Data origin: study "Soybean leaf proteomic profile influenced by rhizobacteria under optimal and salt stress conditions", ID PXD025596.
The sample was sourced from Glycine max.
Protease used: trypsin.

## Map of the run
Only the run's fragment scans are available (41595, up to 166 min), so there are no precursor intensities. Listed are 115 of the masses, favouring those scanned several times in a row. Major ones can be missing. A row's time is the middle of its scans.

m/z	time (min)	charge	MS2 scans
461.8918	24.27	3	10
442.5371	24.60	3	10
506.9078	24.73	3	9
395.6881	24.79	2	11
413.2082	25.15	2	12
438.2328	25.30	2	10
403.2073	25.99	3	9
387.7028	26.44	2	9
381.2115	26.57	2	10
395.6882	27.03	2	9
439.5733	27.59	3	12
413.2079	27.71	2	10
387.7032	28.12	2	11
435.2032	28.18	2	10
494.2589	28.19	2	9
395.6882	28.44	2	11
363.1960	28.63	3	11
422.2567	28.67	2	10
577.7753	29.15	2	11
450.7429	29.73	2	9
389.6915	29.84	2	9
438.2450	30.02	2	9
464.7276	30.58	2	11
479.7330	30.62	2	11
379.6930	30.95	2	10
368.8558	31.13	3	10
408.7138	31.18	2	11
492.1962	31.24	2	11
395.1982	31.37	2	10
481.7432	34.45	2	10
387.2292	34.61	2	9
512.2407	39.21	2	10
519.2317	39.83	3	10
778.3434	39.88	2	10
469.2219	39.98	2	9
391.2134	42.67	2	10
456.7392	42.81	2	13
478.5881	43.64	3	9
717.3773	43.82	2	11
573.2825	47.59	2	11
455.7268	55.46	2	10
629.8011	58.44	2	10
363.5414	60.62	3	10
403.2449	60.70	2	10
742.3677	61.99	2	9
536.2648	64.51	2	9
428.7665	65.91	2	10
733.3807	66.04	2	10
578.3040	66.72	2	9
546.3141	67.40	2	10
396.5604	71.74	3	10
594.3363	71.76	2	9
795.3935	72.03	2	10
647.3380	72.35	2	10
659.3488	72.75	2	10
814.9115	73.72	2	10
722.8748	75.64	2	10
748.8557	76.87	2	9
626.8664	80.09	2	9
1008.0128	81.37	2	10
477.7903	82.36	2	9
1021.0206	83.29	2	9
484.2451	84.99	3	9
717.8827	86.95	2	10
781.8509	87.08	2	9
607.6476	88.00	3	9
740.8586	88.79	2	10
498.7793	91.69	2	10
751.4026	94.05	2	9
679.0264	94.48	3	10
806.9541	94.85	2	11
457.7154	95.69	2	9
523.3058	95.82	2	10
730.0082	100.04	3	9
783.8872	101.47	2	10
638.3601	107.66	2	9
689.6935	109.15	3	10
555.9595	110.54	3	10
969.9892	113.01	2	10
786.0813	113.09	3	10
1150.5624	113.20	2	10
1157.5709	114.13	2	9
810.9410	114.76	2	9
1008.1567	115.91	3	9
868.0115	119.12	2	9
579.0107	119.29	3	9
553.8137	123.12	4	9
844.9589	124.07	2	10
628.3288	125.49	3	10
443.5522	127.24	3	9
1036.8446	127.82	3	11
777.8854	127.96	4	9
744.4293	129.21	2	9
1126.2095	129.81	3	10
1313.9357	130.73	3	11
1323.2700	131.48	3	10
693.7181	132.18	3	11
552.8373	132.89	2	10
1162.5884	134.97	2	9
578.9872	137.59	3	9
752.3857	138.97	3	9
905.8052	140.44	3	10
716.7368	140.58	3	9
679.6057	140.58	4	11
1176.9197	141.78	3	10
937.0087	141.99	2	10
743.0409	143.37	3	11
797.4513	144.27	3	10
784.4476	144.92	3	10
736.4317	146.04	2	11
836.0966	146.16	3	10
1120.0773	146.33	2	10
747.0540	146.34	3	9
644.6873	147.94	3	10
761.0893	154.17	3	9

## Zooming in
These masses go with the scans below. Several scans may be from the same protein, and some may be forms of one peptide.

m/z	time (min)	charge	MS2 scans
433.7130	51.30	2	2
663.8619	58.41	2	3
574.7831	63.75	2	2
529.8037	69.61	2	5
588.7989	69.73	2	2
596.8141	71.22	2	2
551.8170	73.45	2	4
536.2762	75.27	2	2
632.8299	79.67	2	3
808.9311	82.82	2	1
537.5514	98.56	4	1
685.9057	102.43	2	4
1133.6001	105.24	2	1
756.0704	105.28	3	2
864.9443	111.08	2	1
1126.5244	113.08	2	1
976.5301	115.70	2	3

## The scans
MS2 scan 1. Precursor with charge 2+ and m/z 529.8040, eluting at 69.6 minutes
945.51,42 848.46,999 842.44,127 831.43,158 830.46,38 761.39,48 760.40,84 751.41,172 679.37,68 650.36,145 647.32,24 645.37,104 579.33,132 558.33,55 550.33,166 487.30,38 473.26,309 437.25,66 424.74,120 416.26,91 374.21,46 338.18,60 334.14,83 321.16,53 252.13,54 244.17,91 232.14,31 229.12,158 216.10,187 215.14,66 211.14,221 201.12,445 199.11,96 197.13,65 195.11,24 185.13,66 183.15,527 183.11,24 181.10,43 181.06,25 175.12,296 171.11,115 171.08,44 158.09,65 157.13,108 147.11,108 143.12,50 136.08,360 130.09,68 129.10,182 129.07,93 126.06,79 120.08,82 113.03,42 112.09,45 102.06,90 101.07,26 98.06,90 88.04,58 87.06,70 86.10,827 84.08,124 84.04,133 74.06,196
Possible sequences:
* LPPTAYGALR (prob. 0.99)
Peaks accounted for:
945.51,42[y9] 848.46,999[y8] 842.44,127[unknown] 831.43,158[y8-17] 830.46,38[y8-18] 761.39,48[unknown] 760.40,84[unknown] 751.41,172[y7] 679.37,68[unknown] 650.36,145[y6] 647.32,24[unknown] 645.37,104[unknown] 579.33,132[y5] 558.33,55[unknown] 550.33,166[unknown] 487.30,38[unknown] 473.26,309[y9^2+] 437.25,66[unknown] 424.74,120[y8^2+] 416.26,91[y4] 374.21,46[unknown] 338.18,60[unknown] 334.14,83[unknown] 321.16,53[unknown] 252.13,54[unknown] 244.17,91[unknown] 232.14,31[unknown] 229.12,158[unknown] 216.10,187[unknown] 215.14,66[unknown] 211.14,221[b2] 201.12,445[unknown] 199.11,96[PT internal] 197.13,65[unknown] 195.11,24[PP internal] 185.13,66[AL internal] 183.15,527[a2] 183.11,24[unknown] 181.10,43[PT-18 internal] 181.06,25[unknown] 175.12,296[y1] 171.11,115[PT-28 internal] 171.08,44[unknown] 158.09,65[y1-17] 157.13,108[AL-28 internal] 147.11,108[unknown] 143.12,50[unknown] 136.08,360[immonium Y] 130.09,68[unknown] 129.10,182[unknown] 129.07,93[GA internal] 126.06,79[unknown] 120.08,82[unknown] 113.03,42[unknown] 112.09,45[immonium R-17] 102.06,90[unknown] 101.07,26[GA-28 internal] 98.06,90[unknown] 88.04,58[unknown] 87.06,70[unknown] 86.10,827[immonium L/I] 84.08,124[unknown] 84.04,133[unknown] 74.06,196[immonium T]

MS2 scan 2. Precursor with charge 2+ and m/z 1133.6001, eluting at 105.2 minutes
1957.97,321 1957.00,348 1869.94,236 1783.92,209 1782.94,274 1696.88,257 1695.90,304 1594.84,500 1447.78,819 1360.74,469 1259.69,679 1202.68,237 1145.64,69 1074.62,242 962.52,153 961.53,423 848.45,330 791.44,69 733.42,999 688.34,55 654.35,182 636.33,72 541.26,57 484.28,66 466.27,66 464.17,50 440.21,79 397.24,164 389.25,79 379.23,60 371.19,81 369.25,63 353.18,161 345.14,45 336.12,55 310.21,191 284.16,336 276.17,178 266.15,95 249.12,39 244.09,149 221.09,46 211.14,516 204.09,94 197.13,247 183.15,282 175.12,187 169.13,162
Possible sequences:
* LPVSSSTFSTGGAIIDSGTVITR (prob. 0.99)
Peaks accounted for:
1957.97,321[unknown] 1957.00,348[y20] 1869.94,236[y19] 1783.92,209[unknown] 1782.94,274[y18] 1696.88,257[unknown] 1695.90,304[y17] 1594.84,500[y16] 1447.78,819[y15] 1360.74,469[y14] 1259.69,679[y13] 1202.68,237[y12] 1145.64,69[y11] 1074.62,242[y10] 962.52,153[unknown] 961.53,423[y9] 848.45,330[y8] 791.44,69[unknown] 733.42,999[y7] 688.34,55[unknown] 654.35,182[b7-18] 636.33,72[unknown] 541.26,57[unknown] 484.28,66[b5] 466.27,66[b5-18] 464.17,50[unknown] 440.21,79[unknown] 397.24,164[b4] 389.25,79[y3] 379.23,60[b4-18] 371.19,81[PVSS internal] 369.25,63[a4] 353.18,161[unknown] 345.14,45[unknown] 336.12,55[unknown] 310.21,191[b3] 284.16,336[PVS internal] 276.17,178[y2] 266.15,95[PVS-18 internal] 249.12,39[TF internal] 244.09,149[unknown] 221.09,46[unknown] 211.14,516[b2] 204.09,94[unknown] 197.13,247[PV internal] 183.15,282[a2] 175.12,187[y1] 169.13,162[PV-28 internal]

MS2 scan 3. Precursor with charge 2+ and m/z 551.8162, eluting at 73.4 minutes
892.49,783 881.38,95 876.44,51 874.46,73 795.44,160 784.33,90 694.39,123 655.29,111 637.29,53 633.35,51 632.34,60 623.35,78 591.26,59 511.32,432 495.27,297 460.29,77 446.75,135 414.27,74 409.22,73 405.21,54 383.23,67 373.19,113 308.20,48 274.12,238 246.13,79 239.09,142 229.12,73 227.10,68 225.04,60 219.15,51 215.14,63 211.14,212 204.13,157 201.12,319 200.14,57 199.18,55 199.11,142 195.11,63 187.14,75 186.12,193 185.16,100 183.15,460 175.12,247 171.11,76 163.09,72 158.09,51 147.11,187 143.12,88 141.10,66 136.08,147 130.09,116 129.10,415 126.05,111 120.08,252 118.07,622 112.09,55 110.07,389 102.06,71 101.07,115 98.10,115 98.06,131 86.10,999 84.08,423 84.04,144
Possible sequences:
* LPPTAYTALR (prob. 0.99)
Peaks accounted for:
892.49,783[y8] 881.38,95[unknown] 876.44,51[unknown] 874.46,73[unknown] 795.44,160[y7] 784.33,90[unknown] 694.39,123[y6] 655.29,111[unknown] 637.29,53[unknown] 633.35,51[unknown] 632.34,60[unknown] 623.35,78[y5] 591.26,59[unknown] 511.32,432[unknown] 495.27,297[y9^2+] 460.29,77[y4] 446.75,135[y8^2+] 414.27,74[unknown] 409.22,73[unknown] 405.21,54[unknown] 383.23,67[unknown] 373.19,113[unknown] 308.20,48[b3] 274.12,238[unknown] 246.13,79[unknown] 239.09,142[unknown] 229.12,73[unknown] 227.10,68[unknown] 225.04,60[unknown] 219.15,51[unknown] 215.14,63[unknown] 211.14,212[b2] 204.13,157[unknown] 201.12,319[unknown] 200.14,57[unknown] 199.18,55[unknown] 199.11,142[unknown] 195.11,63[unknown] 187.14,75[unknown] 186.12,193[unknown] 185.16,100[unknown] 183.15,460[a2] 175.12,247[y1] 171.11,76[unknown] 163.09,72[unknown] 158.09,51[y1-17] 147.11,187[unknown] 143.12,88[unknown] 141.10,66[unknown] 136.08,147[immonium Y] 130.09,116[unknown] 129.10,415[unknown] 126.05,111[unknown] 120.08,252[unknown] 118.07,622[unknown] 112.09,55[immonium R-17] 110.07,389[unknown] 102.06,71[unknown] 101.07,115[unknown] 98.10,115[unknown] 98.06,131[unknown] 86.10,999[immonium L/I] 84.08,423[unknown] 84.04,144[unknown]

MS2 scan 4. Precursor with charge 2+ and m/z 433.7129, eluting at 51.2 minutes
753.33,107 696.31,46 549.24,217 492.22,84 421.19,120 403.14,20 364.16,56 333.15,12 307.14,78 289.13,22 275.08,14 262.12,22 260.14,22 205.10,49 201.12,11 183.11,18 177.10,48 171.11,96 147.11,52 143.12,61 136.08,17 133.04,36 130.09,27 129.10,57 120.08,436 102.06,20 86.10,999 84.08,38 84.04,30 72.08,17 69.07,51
Possible sequences:
* IGFGAGGC[Carbamidomethyl]K (prob. 0.99)
Peaks accounted for:
753.33,107[y8] 696.31,46[y7] 549.24,217[y6] 492.22,84[y5] 421.19,120[y4] 403.14,20[unknown] 364.16,56[y3] 333.15,12[GFGA internal] 307.14,78[y2] 289.13,22[y2-18] 275.08,14[GGC[Carbamidomethyl] internal] 262.12,22[GFG internal] 260.14,22[unknown] 205.10,49[GF internal] 201.12,11[unknown] 183.11,18[unknown] 177.10,48[GF-28 internal] 171.11,96[b2] 147.11,52[y1] 143.12,61[a2] 136.08,17[unknown] 133.04,36[immonium C(cam)] 130.09,27[y1-17] 129.10,57[y1-18] 120.08,436[immonium F] 102.06,20[unknown] 86.10,999[immonium L/I] 84.08,38[immonium K-17] 84.04,30[unknown] 72.08,17[unknown] 69.07,51[unknown]

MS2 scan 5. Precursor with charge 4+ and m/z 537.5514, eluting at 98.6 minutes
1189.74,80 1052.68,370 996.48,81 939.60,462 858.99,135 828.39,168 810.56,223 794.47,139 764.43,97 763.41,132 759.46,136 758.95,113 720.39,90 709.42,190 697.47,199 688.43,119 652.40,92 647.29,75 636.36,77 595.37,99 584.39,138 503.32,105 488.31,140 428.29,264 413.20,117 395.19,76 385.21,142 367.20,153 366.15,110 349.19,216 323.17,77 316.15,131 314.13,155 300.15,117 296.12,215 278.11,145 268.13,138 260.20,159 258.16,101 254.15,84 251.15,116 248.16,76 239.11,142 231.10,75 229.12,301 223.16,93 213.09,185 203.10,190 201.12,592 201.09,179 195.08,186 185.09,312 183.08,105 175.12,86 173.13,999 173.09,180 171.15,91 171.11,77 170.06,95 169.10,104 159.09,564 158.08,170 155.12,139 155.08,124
Possible sequences:
* ETTVEAVNNHLEILRPAIK (prob. 0.99)
Peaks accounted for:
1189.74,80[y10] 1052.68,370[y9] 996.48,81[unknown] 939.60,462[y8] 858.99,135[y15^2+] 828.39,168[unknown] 810.56,223[y7] 794.47,139[y14^2+] 764.43,97[unknown] 763.41,132[unknown] 759.46,136[unknown] 758.95,113[y13^2+] 720.39,90[unknown] 709.42,190[y12^2+] 697.47,199[y6] 688.43,119[unknown] 652.40,92[y11^2+] 647.29,75[unknown] 636.36,77[unknown] 595.37,99[y10^2+] 584.39,138[y5] 503.32,105[unknown] 488.31,140[unknown] 428.29,264[y4] 413.20,117[b4-18] 395.19,76[unknown] 385.21,142[unknown] 367.20,153[unknown] 366.15,110[NNH internal] 349.19,216[unknown] 323.17,77[unknown] 316.15,131[unknown] 314.13,155[b3-18] 300.15,117[VEA internal] 296.12,215[unknown] 278.11,145[unknown] 268.13,138[unknown] 260.20,159[y2] 258.16,101[unknown] 254.15,84[unknown] 251.15,116[unknown] 248.16,76[unknown] 239.11,142[unknown] 231.10,75[b2] 229.12,301[unknown] 223.16,93[unknown] 213.09,185[b2-18] 203.10,190[a2] 201.12,592[unknown] 201.09,179[unknown] 195.08,186[unknown] 185.09,312[unknown] 183.08,105[unknown] 175.12,86[unknown] 173.13,999[unknown] 173.09,180[unknown] 171.15,91[unknown] 171.11,77[unknown] 170.06,95[unknown] 169.10,104[unknown] 159.09,564[unknown] 158.08,170[unknown] 155.12,139[unknown] 155.08,124[unknown]

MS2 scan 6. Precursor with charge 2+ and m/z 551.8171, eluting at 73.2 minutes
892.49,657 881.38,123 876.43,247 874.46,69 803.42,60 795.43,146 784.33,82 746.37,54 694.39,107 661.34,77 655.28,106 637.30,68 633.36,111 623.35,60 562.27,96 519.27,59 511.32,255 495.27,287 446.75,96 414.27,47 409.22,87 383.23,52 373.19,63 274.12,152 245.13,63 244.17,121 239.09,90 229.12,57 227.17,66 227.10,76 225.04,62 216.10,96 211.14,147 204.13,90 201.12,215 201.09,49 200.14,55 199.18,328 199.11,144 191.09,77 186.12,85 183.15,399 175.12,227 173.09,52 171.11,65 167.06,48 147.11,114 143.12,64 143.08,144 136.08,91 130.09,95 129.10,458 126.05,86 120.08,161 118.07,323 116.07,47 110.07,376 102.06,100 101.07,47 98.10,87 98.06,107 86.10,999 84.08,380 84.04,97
The same precursor as scan 3 and at about the same time. Recurring here: scan 3's b2, y1, y5, y6, y7, y8, y8^2+ and y9^2+.
Possible sequences:
* LPPTAYTALR (prob. 0.99)
Peaks accounted for:
892.49,657[y8] 881.38,123[unknown] 876.43,247[unknown] 874.46,69[unknown] 803.42,60[unknown] 795.43,146[y7] 784.33,82[unknown] 746.37,54[unknown] 694.39,107[y6] 661.34,77[unknown] 655.28,106[unknown] 637.30,68[unknown] 633.36,111[unknown] 623.35,60[y5] 562.27,96[unknown] 519.27,59[unknown] 511.32,255[unknown] 495.27,287[y9^2+] 446.75,96[y8^2+] 414.27,47[unknown] 409.22,87[unknown] 383.23,52[unknown] 373.19,63[unknown] 274.12,152[unknown] 245.13,63[unknown] 244.17,121[unknown] 239.09,90[unknown] 229.12,57[unknown] 227.17,66[unknown] 227.10,76[unknown] 225.04,62[unknown] 216.10,96[unknown] 211.14,147[b2] 204.13,90[unknown] 201.12,215[unknown] 201.09,49[unknown] 200.14,55[unknown] 199.18,328[unknown] 199.11,144[unknown] 191.09,77[unknown] 186.12,85[unknown] 183.15,399[a2] 175.12,227[y1] 173.09,52[unknown] 171.11,65[unknown] 167.06,48[unknown] 147.11,114[unknown] 143.12,64[unknown] 143.08,144[unknown] 136.08,91[immonium Y] 130.09,95[unknown] 129.10,458[unknown] 126.05,86[unknown] 120.08,161[unknown] 118.07,323[unknown] 116.07,47[unknown] 110.07,376[unknown] 102.06,100[unknown] 101.07,47[unknown] 98.10,87[unknown] 98.06,107[unknown] 86.10,999[immonium L/I] 84.08,380[unknown] 84.04,97[unknown]

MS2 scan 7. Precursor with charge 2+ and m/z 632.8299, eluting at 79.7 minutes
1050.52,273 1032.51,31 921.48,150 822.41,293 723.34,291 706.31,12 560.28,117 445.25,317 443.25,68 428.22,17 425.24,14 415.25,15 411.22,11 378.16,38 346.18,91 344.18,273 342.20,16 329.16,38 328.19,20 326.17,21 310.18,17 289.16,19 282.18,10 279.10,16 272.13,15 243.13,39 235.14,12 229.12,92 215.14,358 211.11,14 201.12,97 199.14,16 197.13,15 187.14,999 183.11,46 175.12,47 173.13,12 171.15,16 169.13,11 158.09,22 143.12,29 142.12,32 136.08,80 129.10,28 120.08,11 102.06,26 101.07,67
Possible sequences:
* TIEVVYDVGGGR (prob. 0.99)
Peaks accounted for:
1050.52,273[y10] 1032.51,31[y10-18] 921.48,150[y9] 822.41,293[y8] 723.34,291[y7] 706.31,12[y7-17] 560.28,117[y6] 445.25,317[y5] 443.25,68[b4] 428.22,17[y5-17] 425.24,14[b4-18] 415.25,15[a4] 411.22,11[unknown] 378.16,38[VYD internal] 346.18,91[y4] 344.18,273[b3] 342.20,16[IEV internal] 329.16,38[y4-17] 328.19,20[EVV internal] 326.17,21[b3-18] 310.18,17[EVV-18 internal] 289.16,19[y3] 282.18,10[unknown] 279.10,16[YD internal] 272.13,15[y3-17] 243.13,39[IE internal] 235.14,12[unknown] 229.12,92[EV internal] 215.14,358[b2] 211.11,14[EV-18 internal] 201.12,97[EV-28 internal] 199.14,16[VV internal] 197.13,15[b2-18] 187.14,999[a2] 183.11,46[unknown] 175.12,47[y1] 173.13,12[unknown] 171.15,16[VV-28 internal] 169.13,11[unknown] 158.09,22[y1-17] 143.12,29[unknown] 142.12,32[unknown] 136.08,80[immonium Y] 129.10,28[unknown] 120.08,11[unknown] 102.06,26[immonium E] 101.07,67[unknown]

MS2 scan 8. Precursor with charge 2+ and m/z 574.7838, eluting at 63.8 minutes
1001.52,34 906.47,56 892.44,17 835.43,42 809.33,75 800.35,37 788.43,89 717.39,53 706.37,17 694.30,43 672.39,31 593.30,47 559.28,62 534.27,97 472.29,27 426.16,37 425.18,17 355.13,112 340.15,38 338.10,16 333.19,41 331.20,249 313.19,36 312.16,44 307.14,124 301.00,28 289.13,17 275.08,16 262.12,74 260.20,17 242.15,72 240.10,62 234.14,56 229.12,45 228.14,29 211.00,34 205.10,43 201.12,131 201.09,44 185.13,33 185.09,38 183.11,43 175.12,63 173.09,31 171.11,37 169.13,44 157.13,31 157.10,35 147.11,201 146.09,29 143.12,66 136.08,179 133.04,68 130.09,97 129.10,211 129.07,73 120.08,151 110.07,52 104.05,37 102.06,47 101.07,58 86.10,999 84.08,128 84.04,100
Possible sequences:
* QQDAIFDPSK (prob. 0.99)
Peaks accounted for:
1001.52,34[unknown] 906.47,56[unknown] 892.44,17[y8] 835.43,42[unknown] 809.33,75[unknown] 800.35,37[b7-18] 788.43,89[unknown] 717.39,53[unknown] 706.37,17[y6] 694.30,43[unknown] 672.39,31[unknown] 593.30,47[y5] 559.28,62[unknown] 534.27,97[unknown] 472.29,27[unknown] 426.16,37[b4-17] 425.18,17[b4-18] 355.13,112[b3-17] 340.15,38[unknown] 338.10,16[unknown] 333.19,41[unknown] 331.20,249[y3] 313.19,36[y3-18] 312.16,44[unknown] 307.14,124[unknown] 301.00,28[unknown] 289.13,17[unknown] 275.08,16[unknown] 262.12,74[unknown] 260.20,17[unknown] 242.15,72[unknown] 240.10,62[b2-17] 234.14,56[y2] 229.12,45[unknown] 228.14,29[unknown] 211.00,34[unknown] 205.10,43[unknown] 201.12,131[unknown] 201.09,44[unknown] 185.13,33[AI internal] 185.09,38[PS internal] 183.11,43[unknown] 175.12,63[unknown] 173.09,31[unknown] 171.11,37[unknown] 169.13,44[unknown] 157.13,31[AI-28 internal] 157.10,35[PS-28 internal] 147.11,201[y1] 146.09,29[unknown] 143.12,66[unknown] 136.08,179[unknown] 133.04,68[unknown] 130.09,97[y1-17] 129.10,211[y1-18] 129.07,73[unknown] 120.08,151[immonium F] 110.07,52[unknown] 104.05,37[unknown] 102.06,47[unknown] 101.07,58[a1] 86.10,999[immonium L/I] 84.08,128[immonium K-17] 84.04,100[immonium Q-17]

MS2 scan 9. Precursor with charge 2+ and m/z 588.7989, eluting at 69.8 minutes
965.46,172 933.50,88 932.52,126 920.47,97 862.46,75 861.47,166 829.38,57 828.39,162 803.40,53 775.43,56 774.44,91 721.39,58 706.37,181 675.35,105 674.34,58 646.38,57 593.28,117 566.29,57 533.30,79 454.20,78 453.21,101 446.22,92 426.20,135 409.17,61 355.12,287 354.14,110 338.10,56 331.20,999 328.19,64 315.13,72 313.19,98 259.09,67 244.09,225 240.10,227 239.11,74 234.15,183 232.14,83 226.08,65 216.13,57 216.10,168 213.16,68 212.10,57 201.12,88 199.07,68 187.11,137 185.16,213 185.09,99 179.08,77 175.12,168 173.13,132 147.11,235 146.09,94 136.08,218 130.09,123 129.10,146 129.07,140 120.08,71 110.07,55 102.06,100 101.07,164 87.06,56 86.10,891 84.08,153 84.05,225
Possible sequences:
* QQDVIFDPSK (prob. 0.99)
Peaks accounted for:
965.46,172[unknown] 933.50,88[unknown] 932.52,126[unknown] 920.47,97[y8] 862.46,75[unknown] 861.47,166[unknown] 829.38,57[unknown] 828.39,162[b7-18] 803.40,53[unknown] 775.43,56[unknown] 774.44,91[unknown] 721.39,58[unknown] 706.37,181[y6] 675.35,105[unknown] 674.34,58[unknown] 646.38,57[unknown] 593.28,117[unknown] 566.29,57[b5-18] 533.30,79[unknown] 454.20,78[b4-17] 453.21,101[b4-18] 446.22,92[y4] 426.20,135[unknown] 409.17,61[unknown] 355.12,287[b3-17] 354.14,110[unknown] 338.10,56[unknown] 331.20,999[y3] 328.19,64[DVI internal] 315.13,72[unknown] 313.19,98[y3-18] 259.09,67[unknown] 244.09,225[QD internal] 240.10,227[b2-17] 239.11,74[b2-18] 234.15,183[y2] 232.14,83[unknown] 226.08,65[unknown] 216.13,57[y2-18] 216.10,168[QD-28 internal] 213.16,68[VI internal] 212.10,57[unknown] 201.12,88[unknown] 199.07,68[unknown] 187.11,137[unknown] 185.16,213[VI-28 internal] 185.09,99[PS internal] 179.08,77[unknown] 175.12,168[unknown] 173.13,132[unknown] 147.11,235[y1] 146.09,94[unknown] 136.08,218[unknown] 130.09,123[y1-17] 129.10,146[y1-18] 129.07,140[unknown] 120.08,71[immonium F] 110.07,55[unknown] 102.06,100[unknown] 101.07,164[a1] 87.06,56[unknown] 86.10,891[immonium L/I] 84.08,153[immonium K-17] 84.05,225[immonium Q-17]

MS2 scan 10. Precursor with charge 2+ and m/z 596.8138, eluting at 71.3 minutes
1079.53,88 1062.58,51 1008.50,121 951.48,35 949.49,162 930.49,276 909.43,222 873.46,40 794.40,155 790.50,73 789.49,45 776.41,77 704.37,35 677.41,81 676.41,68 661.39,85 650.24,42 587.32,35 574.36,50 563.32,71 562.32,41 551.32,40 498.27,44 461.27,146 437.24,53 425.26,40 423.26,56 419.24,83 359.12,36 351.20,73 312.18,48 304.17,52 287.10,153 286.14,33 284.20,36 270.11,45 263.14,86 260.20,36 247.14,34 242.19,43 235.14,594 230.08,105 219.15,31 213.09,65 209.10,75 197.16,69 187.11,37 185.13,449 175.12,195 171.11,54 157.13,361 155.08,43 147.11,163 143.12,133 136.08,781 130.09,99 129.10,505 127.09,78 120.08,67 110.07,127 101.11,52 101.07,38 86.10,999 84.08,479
Possible sequences:
* YVGPDSIGSGIK (prob. 0.99)
Peaks accounted for:
1079.53,88[unknown] 1062.58,51[unknown] 1008.50,121[unknown] 951.48,35[unknown] 949.49,162[unknown] 930.49,276[y10] 909.43,222[unknown] 873.46,40[y9] 794.40,155[unknown] 790.50,73[unknown] 789.49,45[unknown] 776.41,77[y8] 704.37,35[unknown] 677.41,81[unknown] 676.41,68[unknown] 661.39,85[y7] 650.24,42[unknown] 587.32,35[unknown] 574.36,50[y6] 563.32,71[unknown] 562.32,41[unknown] 551.32,40[unknown] 498.27,44[unknown] 461.27,146[y5] 437.24,53[y9^2+] 425.26,40[unknown] 423.26,56[unknown] 419.24,83[unknown] 359.12,36[unknown] 351.20,73[unknown] 312.18,48[unknown] 304.17,52[unknown] 287.10,153[unknown] 286.14,33[unknown] 284.20,36[unknown] 270.11,45[GPD internal] 263.14,86[b2] 260.20,36[y2] 247.14,34[unknown] 242.19,43[y2-18] 235.14,594[a2] 230.08,105[unknown] 219.15,31[unknown] 213.09,65[PD internal] 209.10,75[unknown] 197.16,69[unknown] 187.11,37[unknown] 185.13,449[unknown] 175.12,195[unknown] 171.11,54[IG internal] 157.13,361[unknown] 155.08,43[GP internal] 147.11,163[y1] 143.12,133[IG-28 internal] 136.08,781[immonium Y] 130.09,99[y1-17] 129.10,505[y1-18] 127.09,78[GP-28 internal] 120.08,67[unknown] 110.07,127[unknown] 101.11,52[immonium K] 101.07,38[unknown] 86.10,999[immonium L/I] 84.08,479[immonium K-17]

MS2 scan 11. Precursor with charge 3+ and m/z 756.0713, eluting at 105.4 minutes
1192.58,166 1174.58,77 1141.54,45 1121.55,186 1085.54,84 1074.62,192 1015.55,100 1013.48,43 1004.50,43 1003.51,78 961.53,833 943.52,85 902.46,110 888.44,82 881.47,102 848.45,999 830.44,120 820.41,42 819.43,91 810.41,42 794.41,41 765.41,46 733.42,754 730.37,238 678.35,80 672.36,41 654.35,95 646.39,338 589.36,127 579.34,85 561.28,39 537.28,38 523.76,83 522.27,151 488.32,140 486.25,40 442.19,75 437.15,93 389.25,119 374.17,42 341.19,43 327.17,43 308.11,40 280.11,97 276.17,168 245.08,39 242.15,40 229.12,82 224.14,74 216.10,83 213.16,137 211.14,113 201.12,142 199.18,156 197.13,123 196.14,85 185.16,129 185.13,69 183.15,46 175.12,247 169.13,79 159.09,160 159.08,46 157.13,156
Same neutral mass as scan 2, in a different charge state and at about the same time. The peaks in common include that scan's b2, y1, y2, y3, y7, y8, y9 and y10.
Possible sequences:
* LPVSSSTFSTGGAIIDSGTVITR (prob. 0.99)
Peaks accounted for:
1192.58,166[b13] 1174.58,77[b13-18] 1141.54,45[unknown] 1121.55,186[b12] 1085.54,84[unknown] 1074.62,192[y10] 1015.55,100[unknown] 1013.48,43[unknown] 1004.50,43[unknown] 1003.51,78[unknown] 961.53,833[y9] 943.52,85[y9-18] 902.46,110[unknown] 888.44,82[b9-18] 881.47,102[unknown] 848.45,999[y8] 830.44,120[y8-18] 820.41,42[unknown] 819.43,91[b8] 810.41,42[unknown] 794.41,41[unknown] 765.41,46[unknown] 733.42,754[y7] 730.37,238[unknown] 678.35,80[unknown] 672.36,41[b7] 654.35,95[b7-18] 646.39,338[y6] 589.36,127[y5] 579.34,85[unknown] 561.28,39[unknown] 537.28,38[unknown] 523.76,83[unknown] 522.27,151[unknown] 488.32,140[y4] 486.25,40[unknown] 442.19,75[unknown] 437.15,93[unknown] 389.25,119[y3] 374.17,42[unknown] 341.19,43[unknown] 327.17,43[unknown] 308.11,40[unknown] 280.11,97[unknown] 276.17,168[y2] 245.08,39[unknown] 242.15,40[GAI internal] 229.12,82[ID internal] 224.14,74[unknown] 216.10,83[TGG internal] 213.16,137[VI internal] 211.14,113[b2] 201.12,142[TV internal] 199.18,156[unknown] 197.13,123[PV internal] 196.14,85[unknown] 185.16,129[VI-28 internal] 185.13,69[AI internal] 183.15,46[a2] 175.12,247[y1] 169.13,79[PV-28 internal] 159.09,160[unknown] 159.08,46[TG internal] 157.13,156[AI-28 internal]

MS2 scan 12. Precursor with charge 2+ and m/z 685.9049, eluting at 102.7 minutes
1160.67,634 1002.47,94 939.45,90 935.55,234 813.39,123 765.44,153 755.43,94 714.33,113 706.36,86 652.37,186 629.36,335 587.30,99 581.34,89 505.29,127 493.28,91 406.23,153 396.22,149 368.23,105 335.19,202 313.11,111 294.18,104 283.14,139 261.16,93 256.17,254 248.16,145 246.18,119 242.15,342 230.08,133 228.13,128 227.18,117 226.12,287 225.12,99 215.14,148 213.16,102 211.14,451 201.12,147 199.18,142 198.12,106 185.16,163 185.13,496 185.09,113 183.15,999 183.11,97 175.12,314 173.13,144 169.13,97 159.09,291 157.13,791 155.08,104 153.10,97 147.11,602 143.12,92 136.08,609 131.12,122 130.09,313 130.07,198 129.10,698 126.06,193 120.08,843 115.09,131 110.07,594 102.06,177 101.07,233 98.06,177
Possible sequences:
* LPPQGILFVASTK (prob. 0.99)
Peaks accounted for:
1160.67,634[y11] 1002.47,94[unknown] 939.45,90[unknown] 935.55,234[y9] 813.39,123[unknown] 765.44,153[unknown] 755.43,94[unknown] 714.33,113[unknown] 706.36,86[unknown] 652.37,186[y6] 629.36,335[y12^2+] 587.30,99[unknown] 581.34,89[unknown] 505.29,127[y5] 493.28,91[b5] 406.23,153[y4] 396.22,149[PQGI internal] 368.23,105[unknown] 335.19,202[y3] 313.11,111[unknown] 294.18,104[unknown] 283.14,139[PQG internal] 261.16,93[unknown] 256.17,254[unknown] 248.16,145[y2] 246.18,119[unknown] 242.15,342[unknown] 230.08,133[unknown] 228.13,128[unknown] 227.18,117[unknown] 226.12,287[unknown] 225.12,99[unknown] 215.14,148[unknown] 213.16,102[unknown] 211.14,451[b2] 201.12,147[unknown] 199.18,142[unknown] 198.12,106[unknown] 185.16,163[unknown] 185.13,496[unknown] 185.09,113[unknown] 183.15,999[a2] 183.11,97[unknown] 175.12,314[unknown] 173.13,144[unknown] 169.13,97[unknown] 159.09,291[unknown] 157.13,791[unknown] 155.08,104[unknown] 153.10,97[unknown] 147.11,602[y1] 143.12,92[unknown] 136.08,609[unknown] 131.12,122[unknown] 130.09,313[y1-17] 130.07,198[unknown] 129.10,698[y1-18] 126.06,193[unknown] 120.08,843[immonium F] 115.09,131[unknown] 110.07,594[unknown] 102.06,177[unknown] 101.07,233[immonium Q] 98.06,177[unknown]

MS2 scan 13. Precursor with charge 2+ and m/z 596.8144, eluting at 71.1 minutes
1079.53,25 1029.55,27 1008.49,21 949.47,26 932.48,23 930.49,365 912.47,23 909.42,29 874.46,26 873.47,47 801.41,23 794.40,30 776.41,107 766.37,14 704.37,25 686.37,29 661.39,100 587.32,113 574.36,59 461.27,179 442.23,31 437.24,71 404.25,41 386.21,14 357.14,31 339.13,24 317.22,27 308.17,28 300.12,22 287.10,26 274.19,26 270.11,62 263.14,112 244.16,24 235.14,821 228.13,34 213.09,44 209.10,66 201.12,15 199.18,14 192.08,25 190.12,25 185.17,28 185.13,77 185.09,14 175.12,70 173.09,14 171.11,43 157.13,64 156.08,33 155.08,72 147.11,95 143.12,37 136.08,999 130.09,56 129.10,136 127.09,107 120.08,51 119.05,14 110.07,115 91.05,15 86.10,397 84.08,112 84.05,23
The same precursor as scan 10 and at about the same time. The peaks in common include that scan's y1, y5, y6, y7, y8, y9, y9^2+ and y10.
Possible sequences:
* YVGPDSIGSGIK (prob. 0.99)
Peaks accounted for:
1079.53,25[unknown] 1029.55,27[unknown] 1008.49,21[unknown] 949.47,26[unknown] 932.48,23[unknown] 930.49,365[y10] 912.47,23[y10-18] 909.42,29[unknown] 874.46,26[unknown] 873.47,47[y9] 801.41,23[unknown] 794.40,30[unknown] 776.41,107[y8] 766.37,14[unknown] 704.37,25[unknown] 686.37,29[unknown] 661.39,100[y7] 587.32,113[unknown] 574.36,59[y6] 461.27,179[y5] 442.23,31[unknown] 437.24,71[y9^2+] 404.25,41[y4] 386.21,14[unknown] 357.14,31[GPDS internal] 339.13,24[unknown] 317.22,27[y3] 308.17,28[unknown] 300.12,22[PDS internal] 287.10,26[unknown] 274.19,26[unknown] 270.11,62[GPD internal] 263.14,112[b2] 244.16,24[unknown] 235.14,821[a2] 228.13,34[unknown] 213.09,44[PD internal] 209.10,66[unknown] 201.12,15[SI internal] 199.18,14[unknown] 192.08,25[unknown] 190.12,25[unknown] 185.17,28[unknown] 185.13,77[unknown] 185.09,14[PD-28 internal] 175.12,70[unknown] 173.09,14[unknown] 171.11,43[IG internal] 157.13,64[unknown] 156.08,33[unknown] 155.08,72[GP internal] 147.11,95[y1] 143.12,37[IG-28 internal] 136.08,999[immonium Y] 130.09,56[y1-17] 129.10,136[y1-18] 127.09,107[GP-28 internal] 120.08,51[unknown] 119.05,14[unknown] 110.07,115[unknown] 91.05,15[unknown] 86.10,397[immonium L/I] 84.08,112[immonium K-17] 84.05,23[unknown]

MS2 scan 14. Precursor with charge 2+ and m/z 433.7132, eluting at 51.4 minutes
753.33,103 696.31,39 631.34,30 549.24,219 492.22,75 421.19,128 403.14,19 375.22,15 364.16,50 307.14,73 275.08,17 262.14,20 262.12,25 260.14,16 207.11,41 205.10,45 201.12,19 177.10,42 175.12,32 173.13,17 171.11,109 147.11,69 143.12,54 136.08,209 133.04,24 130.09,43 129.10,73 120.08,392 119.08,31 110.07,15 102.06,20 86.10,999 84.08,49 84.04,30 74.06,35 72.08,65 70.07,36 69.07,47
The same precursor as scan 4 and at about the same time. Shared peaks include scan 4's y1, y2, y3, y4, y5, y6, y7 and y8.
Possible sequences:
* IGFGAGGC[Carbamidomethyl]K (prob. 0.99)
Peaks accounted for:
753.33,103[y8] 696.31,39[y7] 631.34,30[unknown] 549.24,219[y6] 492.22,75[y5] 421.19,128[y4] 403.14,19[unknown] 375.22,15[unknown] 364.16,50[y3] 307.14,73[y2] 275.08,17[GGC[Carbamidomethyl] internal] 262.14,20[unknown] 262.12,25[GFG internal] 260.14,16[unknown] 207.11,41[unknown] 205.10,45[GF internal] 201.12,19[unknown] 177.10,42[GF-28 internal] 175.12,32[unknown] 173.13,17[unknown] 171.11,109[b2] 147.11,69[y1] 143.12,54[a2] 136.08,209[unknown] 133.04,24[immonium C(cam)] 130.09,43[y1-17] 129.10,73[y1-18] 120.08,392[immonium F] 119.08,31[unknown] 110.07,15[unknown] 102.06,20[unknown] 86.10,999[immonium L/I] 84.08,49[immonium K-17] 84.04,30[unknown] 74.06,35[unknown] 72.08,65[unknown] 70.07,36[unknown] 69.07,47[unknown]

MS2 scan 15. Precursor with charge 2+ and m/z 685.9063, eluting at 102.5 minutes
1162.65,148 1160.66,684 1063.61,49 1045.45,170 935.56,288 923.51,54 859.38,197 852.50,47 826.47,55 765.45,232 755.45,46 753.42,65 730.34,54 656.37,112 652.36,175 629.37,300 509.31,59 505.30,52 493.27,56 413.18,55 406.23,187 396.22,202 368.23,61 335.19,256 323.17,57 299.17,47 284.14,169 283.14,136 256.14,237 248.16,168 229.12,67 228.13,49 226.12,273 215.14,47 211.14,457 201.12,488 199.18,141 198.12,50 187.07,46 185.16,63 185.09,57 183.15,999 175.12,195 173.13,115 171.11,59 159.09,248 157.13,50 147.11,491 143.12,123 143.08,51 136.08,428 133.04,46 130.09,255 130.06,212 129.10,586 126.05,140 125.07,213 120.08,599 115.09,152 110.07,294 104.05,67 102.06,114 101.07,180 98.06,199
The same precursor as scan 12 and at about the same time. Recurring here: scan 12's y2, y3, y4, y5, y6, y9, y11 and y12^2+.
Possible sequences:
* LPPQGILFVASTK (prob. 0.99)
Peaks accounted for:
1162.65,148[unknown] 1160.66,684[y11] 1063.61,49[y10] 1045.45,170[unknown] 935.56,288[y9] 923.51,54[unknown] 859.38,197[unknown] 852.50,47[unknown] 826.47,55[unknown] 765.45,232[y7] 755.45,46[unknown] 753.42,65[unknown] 730.34,54[unknown] 656.37,112[PQGILF internal] 652.36,175[y6] 629.37,300[y12^2+] 509.31,59[PQGIL internal] 505.30,52[y5] 493.27,56[b5] 413.18,55[unknown] 406.23,187[y4] 396.22,202[PQGI internal] 368.23,61[unknown] 335.19,256[y3] 323.17,57[PPQ internal] 299.17,47[QGI internal] 284.14,169[unknown] 283.14,136[PQG internal] 256.14,237[unknown] 248.16,168[y2] 229.12,67[unknown] 228.13,49[unknown] 226.12,273[PQ internal] 215.14,47[unknown] 211.14,457[b2] 201.12,488[unknown] 199.18,141[unknown] 198.12,50[PQ-28 internal] 187.07,46[unknown] 185.16,63[unknown] 185.09,57[unknown] 183.15,999[a2] 175.12,195[unknown] 173.13,115[unknown] 171.11,59[GI internal] 159.09,248[unknown] 157.13,50[unknown] 147.11,491[y1] 143.12,123[GI-28 internal] 143.08,51[unknown] 136.08,428[unknown] 133.04,46[unknown] 130.09,255[y1-17] 130.06,212[unknown] 129.10,586[y1-18] 126.05,140[unknown] 125.07,213[unknown] 120.08,599[immonium F] 115.09,152[unknown] 110.07,294[unknown] 104.05,67[unknown] 102.06,114[unknown] 101.07,180[immonium Q] 98.06,199[unknown]

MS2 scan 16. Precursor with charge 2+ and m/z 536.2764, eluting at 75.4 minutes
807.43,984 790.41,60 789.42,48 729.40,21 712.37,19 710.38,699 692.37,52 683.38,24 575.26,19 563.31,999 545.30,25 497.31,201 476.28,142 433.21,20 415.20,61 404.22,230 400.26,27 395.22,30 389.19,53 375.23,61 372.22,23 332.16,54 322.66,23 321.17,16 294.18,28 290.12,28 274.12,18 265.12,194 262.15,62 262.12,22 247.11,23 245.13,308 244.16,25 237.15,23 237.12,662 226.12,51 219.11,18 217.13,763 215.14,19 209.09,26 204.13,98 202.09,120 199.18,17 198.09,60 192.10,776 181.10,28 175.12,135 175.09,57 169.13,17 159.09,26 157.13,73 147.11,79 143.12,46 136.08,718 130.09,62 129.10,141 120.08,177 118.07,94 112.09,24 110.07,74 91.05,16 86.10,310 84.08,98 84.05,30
Possible sequences:
* YTPFSTISR (prob. 0.99)
Peaks accounted for:
807.43,984[y7] 790.41,60[y7-17] 789.42,48[y7-18] 729.40,21[unknown] 712.37,19[unknown] 710.38,699[y6] 692.37,52[y6-18] 683.38,24[unknown] 575.26,19[unknown] 563.31,999[y5] 545.30,25[y5-18] 497.31,201[unknown] 476.28,142[y4] 433.21,20[TPFS internal] 415.20,61[unknown] 404.22,230[y7^2+] 400.26,27[unknown] 395.22,30[y7-18^2+] 389.19,53[unknown] 375.23,61[y3] 372.22,23[unknown] 332.16,54[PFS internal] 322.66,23[unknown] 321.17,16[unknown] 294.18,28[unknown] 290.12,28[unknown] 274.12,18[unknown] 265.12,194[b2] 262.15,62[y2] 262.12,22[unknown] 247.11,23[b2-18] 245.13,308[y2-17] 244.16,25[unknown] 237.15,23[unknown] 237.12,662[a2] 226.12,51[unknown] 219.11,18[unknown] 217.13,763[unknown] 215.14,19[TI internal] 209.09,26[unknown] 204.13,98[unknown] 202.09,120[unknown] 199.18,17[unknown] 198.09,60[unknown] 192.10,776[unknown] 181.10,28[unknown] 175.12,135[y1] 175.09,57[unknown] 169.13,17[unknown] 159.09,26[unknown] 157.13,73[unknown] 147.11,79[unknown] 143.12,46[unknown] 136.08,718[immonium Y] 130.09,62[unknown] 129.10,141[unknown] 120.08,177[immonium F] 118.07,94[unknown] 112.09,24[immonium R-17] 110.07,74[unknown] 91.05,16[unknown] 86.10,310[immonium L/I] 84.08,98[unknown] 84.05,30[unknown]

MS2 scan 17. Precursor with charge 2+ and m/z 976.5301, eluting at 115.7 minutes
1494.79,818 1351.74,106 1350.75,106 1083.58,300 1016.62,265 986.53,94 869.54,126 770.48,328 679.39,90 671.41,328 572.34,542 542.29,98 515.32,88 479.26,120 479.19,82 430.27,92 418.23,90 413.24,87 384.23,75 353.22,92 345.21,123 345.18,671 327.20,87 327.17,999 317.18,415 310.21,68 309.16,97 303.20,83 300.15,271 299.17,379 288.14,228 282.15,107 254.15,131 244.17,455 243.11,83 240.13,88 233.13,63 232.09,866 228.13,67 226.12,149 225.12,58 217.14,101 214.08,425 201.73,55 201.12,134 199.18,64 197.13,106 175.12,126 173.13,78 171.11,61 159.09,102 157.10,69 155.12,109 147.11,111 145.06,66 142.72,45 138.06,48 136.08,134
Possible sequences:
* SGSLIGSGNYFVVVGLGTPK (prob. 0.99)
Peaks accounted for:
1494.79,818[y15] 1351.74,106[y13 iso1] 1350.75,106[y13] 1083.58,300[unknown] 1016.62,265[y10] 986.53,94[unknown] 869.54,126[y9] 770.48,328[y8] 679.39,90[unknown] 671.41,328[y7] 572.34,542[y6] 542.29,98[unknown] 515.32,88[y5] 479.26,120[unknown] 479.19,82[unknown] 430.27,92[unknown] 418.23,90[unknown] 413.24,87[unknown] 384.23,75[y4-18] 353.22,92[unknown] 345.21,123[y3] 345.18,671[b4] 327.20,87[y3-18] 327.17,999[b4-18] 317.18,415[a4] 310.21,68[unknown] 309.16,97[unknown] 303.20,83[unknown] 300.15,271[unknown] 299.17,379[unknown] 288.14,228[unknown] 282.15,107[unknown] 254.15,131[unknown] 244.17,455[y2] 243.11,83[unknown] 240.13,88[unknown] 233.13,63[unknown] 232.09,866[b3] 228.13,67[GLG internal] 226.12,149[unknown] 225.12,58[unknown] 217.14,101[unknown] 214.08,425[b3-18] 201.73,55[unknown] 201.12,134[SL internal] 199.18,64[unknown] 197.13,106[unknown] 175.12,126[unknown] 173.13,78[SL-28 internal] 171.11,61[IG internal] 159.09,102[unknown] 157.10,69[VG internal] 155.12,109[unknown] 147.11,111[y1] 145.06,66[b2] 142.72,45[unknown] 138.06,48[unknown] 136.08,134[immonium Y]

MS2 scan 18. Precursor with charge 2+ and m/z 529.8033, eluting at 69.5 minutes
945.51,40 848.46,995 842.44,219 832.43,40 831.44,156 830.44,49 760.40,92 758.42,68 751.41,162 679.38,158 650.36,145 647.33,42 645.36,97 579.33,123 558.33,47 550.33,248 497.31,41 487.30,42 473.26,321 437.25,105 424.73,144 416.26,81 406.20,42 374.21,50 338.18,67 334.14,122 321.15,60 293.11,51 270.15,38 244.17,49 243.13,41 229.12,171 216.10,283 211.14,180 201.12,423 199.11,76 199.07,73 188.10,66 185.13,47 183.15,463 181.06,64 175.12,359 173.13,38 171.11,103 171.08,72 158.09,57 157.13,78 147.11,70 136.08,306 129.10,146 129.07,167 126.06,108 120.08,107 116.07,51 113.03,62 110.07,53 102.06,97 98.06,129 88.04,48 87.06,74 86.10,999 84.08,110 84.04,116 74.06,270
The same precursor as scan 1 and at about the same time. Shared peaks include scan 1's y4, y5, y6, y7, y8, y8^2+, y9 and y9^2+.
Possible sequences:
* LPPTAYGALR (prob. 0.99)
Peaks accounted for:
945.51,40[y9] 848.46,995[y8] 842.44,219[unknown] 832.43,40[unknown] 831.44,156[y8-17] 830.44,49[y8-18] 760.40,92[unknown] 758.42,68[unknown] 751.41,162[y7] 679.38,158[unknown] 650.36,145[y6] 647.33,42[unknown] 645.36,97[unknown] 579.33,123[y5] 558.33,47[unknown] 550.33,248[unknown] 497.31,41[unknown] 487.30,42[unknown] 473.26,321[y9^2+] 437.25,105[unknown] 424.73,144[y8^2+] 416.26,81[y4] 406.20,42[unknown] 374.21,50[unknown] 338.18,67[unknown] 334.14,122[unknown] 321.15,60[unknown] 293.11,51[unknown] 270.15,38[PTA internal] 244.17,49[unknown] 243.13,41[unknown] 229.12,171[unknown] 216.10,283[unknown] 211.14,180[b2] 201.12,423[unknown] 199.11,76[PT internal] 199.07,73[unknown] 188.10,66[unknown] 185.13,47[AL internal] 183.15,463[a2] 181.06,64[unknown] 175.12,359[y1] 173.13,38[unknown] 171.11,103[PT-28 internal] 171.08,72[unknown] 158.09,57[y1-17] 157.13,78[AL-28 internal] 147.11,70[unknown] 136.08,306[immonium Y] 129.10,146[unknown] 129.07,167[GA internal] 126.06,108[unknown] 120.08,107[unknown] 116.07,51[unknown] 113.03,62[unknown] 110.07,53[unknown] 102.06,97[unknown] 98.06,129[unknown] 88.04,48[unknown] 87.06,74[unknown] 86.10,999[immonium L/I] 84.08,110[unknown] 84.04,116[unknown] 74.06,270[immonium T]

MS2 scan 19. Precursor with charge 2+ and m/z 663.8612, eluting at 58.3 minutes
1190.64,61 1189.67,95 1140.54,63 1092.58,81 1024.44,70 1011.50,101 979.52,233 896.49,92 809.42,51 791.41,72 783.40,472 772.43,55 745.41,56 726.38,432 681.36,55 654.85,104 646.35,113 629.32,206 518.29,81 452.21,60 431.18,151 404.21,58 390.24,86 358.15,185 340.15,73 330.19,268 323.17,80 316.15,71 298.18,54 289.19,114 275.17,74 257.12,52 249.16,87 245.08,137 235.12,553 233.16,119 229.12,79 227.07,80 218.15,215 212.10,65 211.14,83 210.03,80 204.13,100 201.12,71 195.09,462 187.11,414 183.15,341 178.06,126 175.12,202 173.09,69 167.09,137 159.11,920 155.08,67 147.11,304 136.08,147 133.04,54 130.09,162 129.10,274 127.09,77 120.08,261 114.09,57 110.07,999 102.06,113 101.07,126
Possible sequences:
* HPISFVQQTAAK (prob. 0.99)
Peaks accounted for:
1190.64,61[unknown] 1189.67,95[unknown] 1140.54,63[unknown] 1092.58,81[unknown] 1024.44,70[unknown] 1011.50,101[unknown] 979.52,233[y9] 896.49,92[unknown] 809.42,51[b7] 791.41,72[b7-18] 783.40,472[unknown] 772.43,55[unknown] 745.41,56[y7] 726.38,432[unknown] 681.36,55[unknown] 654.85,104[prec-18^2+] 646.35,113[y6] 629.32,206[y6-17] 518.29,81[y5] 452.21,60[unknown] 431.18,151[unknown] 404.21,58[unknown] 390.24,86[y4] 358.15,185[unknown] 340.15,73[unknown] 330.19,268[b3-18] 323.17,80[unknown] 316.15,71[unknown] 298.18,54[PIS internal] 289.19,114[y3] 275.17,74[unknown] 257.12,52[unknown] 249.16,87[unknown] 245.08,137[unknown] 235.12,553[b2] 233.16,119[unknown] 229.12,79[unknown] 227.07,80[unknown] 218.15,215[y2] 212.10,65[unknown] 211.14,83[unknown] 210.03,80[unknown] 204.13,100[unknown] 201.12,71[y2-17] 195.09,462[unknown] 187.11,414[unknown] 183.15,341[unknown] 178.06,126[unknown] 175.12,202[unknown] 173.09,69[unknown] 167.09,137[unknown] 159.11,920[unknown] 155.08,67[unknown] 147.11,304[y1] 136.08,147[unknown] 133.04,54[unknown] 130.09,162[y1-17] 129.10,274[y1-18] 127.09,77[unknown] 120.08,261[immonium F] 114.09,57[unknown] 110.07,999[immonium H] 102.06,113[unknown] 101.07,126[immonium Q]
Probable co-eluting peptide: SVEDLGPPQEAGK, charge 2, m/z 663.83; its peaks: 187.11 b2, 204.13 y2, 275.17 y3, 316.15 b3, 404.21 y4, 431.18 b4, 726.38 y7, 783.40 y8, 1011.50 y10

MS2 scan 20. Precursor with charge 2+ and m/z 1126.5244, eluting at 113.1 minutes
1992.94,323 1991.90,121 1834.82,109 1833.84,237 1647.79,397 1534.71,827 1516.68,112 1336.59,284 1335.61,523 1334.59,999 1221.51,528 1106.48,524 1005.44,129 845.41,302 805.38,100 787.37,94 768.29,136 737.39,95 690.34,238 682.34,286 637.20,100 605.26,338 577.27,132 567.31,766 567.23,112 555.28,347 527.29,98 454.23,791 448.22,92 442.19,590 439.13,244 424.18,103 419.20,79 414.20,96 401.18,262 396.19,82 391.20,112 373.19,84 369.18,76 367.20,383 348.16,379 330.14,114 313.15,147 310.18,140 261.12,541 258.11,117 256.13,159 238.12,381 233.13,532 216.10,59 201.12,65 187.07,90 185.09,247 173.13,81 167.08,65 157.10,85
Possible sequences:
* YPSAGELSILDTC[Carbamidomethyl]YDLSGYK (prob. 0.99)
Peaks accounted for:
1992.94,323[unknown] 1991.90,121[y18] 1834.82,109[unknown] 1833.84,237[y16] 1647.79,397[y14] 1534.71,827[y13] 1516.68,112[y13-18] 1336.59,284[unknown] 1335.61,523[unknown] 1334.59,999[y11] 1221.51,528[y10] 1106.48,524[y9] 1005.44,129[y8] 845.41,302[y7] 805.38,100[b8] 787.37,94[b8-18] 768.29,136[unknown] 737.39,95[unknown] 690.34,238[unknown] 682.34,286[y6] 637.20,100[unknown] 605.26,338[b6] 577.27,132[a6] 567.31,766[y5] 567.23,112[unknown] 555.28,347[PSAGEL internal] 527.29,98[unknown] 454.23,791[y4] 448.22,92[unknown] 442.19,590[PSAGE internal] 439.13,244[C[Carbamidomethyl]YD internal] 424.18,103[unknown] 419.20,79[b4] 414.20,96[unknown] 401.18,262[b4-18] 396.19,82[unknown] 391.20,112[a4] 373.19,84[unknown] 369.18,76[unknown] 367.20,383[y3] 348.16,379[b3] 330.14,114[b3-18] 313.15,147[PSAG internal] 310.18,140[y2] 261.12,541[b2] 258.11,117[AGE internal] 256.13,159[PSA internal] 238.12,381[PSA-18 internal] 233.13,532[a2] 216.10,59[SAG internal] 201.12,65[LS internal] 187.07,90[GE internal] 185.09,247[PS internal] 173.13,81[LS-28 internal] 167.08,65[PS-18 internal] 157.10,85[PS-28 internal]

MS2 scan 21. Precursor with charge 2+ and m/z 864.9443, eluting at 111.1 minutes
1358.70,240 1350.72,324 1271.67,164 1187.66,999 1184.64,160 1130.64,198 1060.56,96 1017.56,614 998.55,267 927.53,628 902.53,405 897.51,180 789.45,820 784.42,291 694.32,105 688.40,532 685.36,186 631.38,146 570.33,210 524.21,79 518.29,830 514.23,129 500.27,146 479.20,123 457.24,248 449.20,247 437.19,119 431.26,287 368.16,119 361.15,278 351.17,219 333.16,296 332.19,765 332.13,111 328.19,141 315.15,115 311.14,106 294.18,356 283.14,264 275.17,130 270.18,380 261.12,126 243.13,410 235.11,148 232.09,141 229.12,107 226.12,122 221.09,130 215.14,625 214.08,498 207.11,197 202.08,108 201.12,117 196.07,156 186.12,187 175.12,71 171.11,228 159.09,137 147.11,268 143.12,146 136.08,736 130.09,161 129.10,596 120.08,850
Possible sequences:
* GSSFYGLDITGISVGGAK (prob. 0.99)
Peaks accounted for:
1358.70,240[unknown] 1350.72,324[y14] 1271.67,164[unknown] 1187.66,999[y13] 1184.64,160[unknown] 1130.64,198[y12] 1060.56,96[unknown] 1017.56,614[y11] 998.55,267[unknown] 927.53,628[unknown] 902.53,405[y10] 897.51,180[unknown] 789.45,820[y9] 784.42,291[unknown] 694.32,105[b7-18] 688.40,532[y8] 685.36,186[unknown] 631.38,146[y7] 570.33,210[unknown] 524.21,79[b5-18] 518.29,830[y6] 514.23,129[unknown] 500.27,146[unknown] 479.20,123[unknown] 457.24,248[unknown] 449.20,247[YGLD internal] 437.19,119[unknown] 431.26,287[y5] 368.16,119[FYG internal] 361.15,278[b4-18] 351.17,219[unknown] 333.16,296[unknown] 332.19,765[y4] 332.13,111[unknown] 328.19,141[unknown] 315.15,115[unknown] 311.14,106[FY internal] 294.18,356[unknown] 283.14,264[FY-28 internal] 275.17,130[y3] 270.18,380[unknown] 261.12,126[unknown] 243.13,410[unknown] 235.11,148[SF internal] 232.09,141[b3] 229.12,107[LD internal] 226.12,122[unknown] 221.09,130[YG internal] 215.14,625[IT internal] 214.08,498[b3-18] 207.11,197[SF-28 internal] 202.08,108[unknown] 201.12,117[y2-17] 196.07,156[unknown] 186.12,187[unknown] 175.12,71[unknown] 171.11,228[GL internal] 159.09,137[unknown] 147.11,268[y1] 143.12,146[GL-28 internal] 136.08,736[immonium Y] 130.09,161[y1-17] 129.10,596[y1-18] 120.08,850[immonium F]
Probable co-eluting peptide: LEESGKPYVTDNSNYIVDLYFK, charge 3, m/z 865.43; its peaks: 243.13 b2, 294.18 y2, 457.24 y3, 570.33 y4, 685.36 y5, 784.42 y6, 897.51 y7

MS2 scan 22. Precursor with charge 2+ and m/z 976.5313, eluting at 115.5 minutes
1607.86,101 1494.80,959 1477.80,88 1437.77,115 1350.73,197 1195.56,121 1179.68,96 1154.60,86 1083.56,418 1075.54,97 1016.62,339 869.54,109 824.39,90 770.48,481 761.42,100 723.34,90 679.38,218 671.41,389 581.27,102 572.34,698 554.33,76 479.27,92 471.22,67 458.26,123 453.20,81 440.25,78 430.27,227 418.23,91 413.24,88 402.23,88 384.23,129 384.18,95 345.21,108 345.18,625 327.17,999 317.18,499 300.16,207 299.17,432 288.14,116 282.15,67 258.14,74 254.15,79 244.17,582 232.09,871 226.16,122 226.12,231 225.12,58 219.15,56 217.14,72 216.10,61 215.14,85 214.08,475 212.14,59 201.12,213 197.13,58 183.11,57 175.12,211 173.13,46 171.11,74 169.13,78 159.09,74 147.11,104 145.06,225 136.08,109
Same precursor as scan 17 and at about the same time. Shared peaks include scan 17's y3, y6, y7, y8, y9, y10, y13 and y15.
Possible sequences:
* SGSLIGSGNYFVVVGLGTPK (prob. 0.99)
Peaks accounted for:
1607.86,101[b17] 1494.80,959[y15] 1477.80,88[unknown] 1437.77,115[y14] 1350.73,197[y13] 1195.56,121[unknown] 1179.68,96[y11] 1154.60,86[unknown] 1083.56,418[unknown] 1075.54,97[unknown] 1016.62,339[y10] 869.54,109[y9] 824.39,90[unknown] 770.48,481[y8] 761.42,100[unknown] 723.34,90[unknown] 679.38,218[unknown] 671.41,389[y7] 581.27,102[unknown] 572.34,698[y6] 554.33,76[y6-18] 479.27,92[unknown] 471.22,67[unknown] 458.26,123[b5] 453.20,81[unknown] 440.25,78[b5-18] 430.27,227[a5] 418.23,91[unknown] 413.24,88[unknown] 402.23,88[y4] 384.23,129[y4-18] 384.18,95[unknown] 345.21,108[y3] 345.18,625[b4] 327.17,999[b4-18] 317.18,499[a4] 300.16,207[unknown] 299.17,432[unknown] 288.14,116[unknown] 282.15,67[unknown] 258.14,74[GSL internal] 254.15,79[unknown] 244.17,582[y2] 232.09,871[b3] 226.16,122[y2-18] 226.12,231[unknown] 225.12,58[unknown] 219.15,56[unknown] 217.14,72[unknown] 216.10,61[unknown] 215.14,85[unknown] 214.08,475[b3-18] 212.14,59[unknown] 201.12,213[SL internal] 197.13,58[unknown] 183.11,57[SL-18 internal] 175.12,211[unknown] 173.13,46[SL-28 internal] 171.11,74[IG internal] 169.13,78[unknown] 159.09,74[unknown] 147.11,104[y1] 145.06,225[b2] 136.08,109[immonium Y]

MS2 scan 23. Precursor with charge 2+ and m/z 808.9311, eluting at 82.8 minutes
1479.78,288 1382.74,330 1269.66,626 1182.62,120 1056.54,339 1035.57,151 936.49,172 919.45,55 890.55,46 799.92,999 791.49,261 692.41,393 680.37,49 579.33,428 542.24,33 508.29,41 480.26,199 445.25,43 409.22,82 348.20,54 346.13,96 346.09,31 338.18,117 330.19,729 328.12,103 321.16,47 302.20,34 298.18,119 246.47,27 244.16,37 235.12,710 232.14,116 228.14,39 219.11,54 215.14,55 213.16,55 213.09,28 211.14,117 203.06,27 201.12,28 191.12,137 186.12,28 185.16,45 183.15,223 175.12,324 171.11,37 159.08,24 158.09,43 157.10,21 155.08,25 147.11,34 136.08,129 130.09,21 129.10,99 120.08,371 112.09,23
Possible sequences:
* HPISFVQQTAAVYR (prob. 0.99)
Peaks accounted for:
1479.78,288[y13] 1382.74,330[y12] 1269.66,626[y11] 1182.62,120[y10] 1056.54,339[unknown] 1035.57,151[y9] 936.49,172[y8] 919.45,55[y8-17] 890.55,46[unknown] 799.92,999[prec-18^2+] 791.49,261[unknown] 692.41,393[unknown] 680.37,49[y6] 579.33,428[y5] 542.24,33[unknown] 508.29,41[y4] 480.26,199[unknown] 445.25,43[PISF internal] 409.22,82[unknown] 348.20,54[b3] 346.13,96[unknown] 346.09,31[unknown] 338.18,117[y2] 330.19,729[b3-18] 328.12,103[unknown] 321.16,47[y2-17] 302.20,34[unknown] 298.18,119[PIS internal] 246.47,27[unknown] 244.16,37[unknown] 235.12,710[b2] 232.14,116[unknown] 228.14,39[VQ internal] 219.11,54[unknown] 215.14,55[unknown] 213.16,55[unknown] 213.09,28[unknown] 211.14,117[PI internal] 203.06,27[unknown] 201.12,28[IS internal] 191.12,137[unknown] 186.12,28[unknown] 185.16,45[unknown] 183.15,223[PI-28 internal] 175.12,324[y1] 171.11,37[AV internal] 159.08,24[unknown] 158.09,43[y1-17] 157.10,21[unknown] 155.08,25[unknown] 147.11,34[unknown] 136.08,129[immonium Y] 130.09,21[unknown] 129.10,99[unknown] 120.08,371[immonium F] 112.09,23[immonium R-17]

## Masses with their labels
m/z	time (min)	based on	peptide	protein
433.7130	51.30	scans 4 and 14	IGFGAGGC[Carbamidomethyl]K	Peptidase A1 domain-containing protein (K7MQS3)
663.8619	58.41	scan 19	HPISFVQQTAAK	Peptidase A1 domain-containing protein (K7MQS3)
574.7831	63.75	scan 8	QQDAIFDPSK	a variant or close relative of Peptidase A1 domain-containing protein (K7MQS3)
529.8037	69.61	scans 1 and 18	LPPTAYGALR	Peptidase A1 domain-containing protein (K7MQS3)
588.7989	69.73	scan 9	QQDVIFDPSK	Peptidase A1 domain-containing protein (K7MQS3)
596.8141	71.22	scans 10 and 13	YVGPDSIGSGIK	NIF system FeS cluster assembly NifU C-terminal domain-containing protein (I1NBE8)
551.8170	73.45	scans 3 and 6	LPPTAYTALR	a variant or close relative of Peptidase A1 domain-containing protein (K7MQS3)
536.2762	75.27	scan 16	YTPFSTISR	Peptidase A1 domain-containing protein (K7MQS3)
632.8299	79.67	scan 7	TIEVVYDVGGGR	Peptidase A1 domain-containing protein (K7MQS3)
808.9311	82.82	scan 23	HPISFVQQTAAVYR	a variant or close relative of Peptidase A1 domain-containing protein (K7MQS3)
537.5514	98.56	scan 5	ETTVEAVNNHLEILRPAIK	NIF system FeS cluster assembly NifU C-terminal domain-containing protein (I1NBE8)
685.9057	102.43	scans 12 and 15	LPPQGILFVASTK	Peptidase A1 domain-containing protein (K7MQS3)
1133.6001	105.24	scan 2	LPVSSSTFSTGGAIIDSGTVITR	Peptidase A1 domain-containing protein (K7MQS3)
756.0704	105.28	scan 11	LPVSSSTFSTGGAIIDSGTVITR	Peptidase A1 domain-containing protein (K7MQS3)
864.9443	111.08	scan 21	GSSFYGLDITGISVGGAK	a variant or close relative of Peptidase A1 domain-containing protein (K7MQS3)
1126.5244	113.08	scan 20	YPSAGELSILDTC[Carbamidomethyl]YDLSGYK	Peptidase A1 domain-containing protein (K7MQS3)
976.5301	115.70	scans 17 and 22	SGSLIGSGNYFVVVGLGTPK	Peptidase A1 domain-containing protein (K7MQS3)

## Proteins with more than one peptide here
- Scans 1, 2, 3, 4, 6, 7, 8, 9, 11, 12, 14, 15, 16, 17, 18, 19, 20, 21, 22 and 23: 14 peptides of Peptidase A1 domain-containing protein (LOC100791245, K7MQS3) or of its close relatives.
- Scans 5, 10 and 13: 2 peptides of NIF system FeS cluster assembly NifU C-terminal domain-containing protein (GLYMA_19G218400, I1NBE8). These scans cover residues 155-173 and 193-204 of its 223 residues.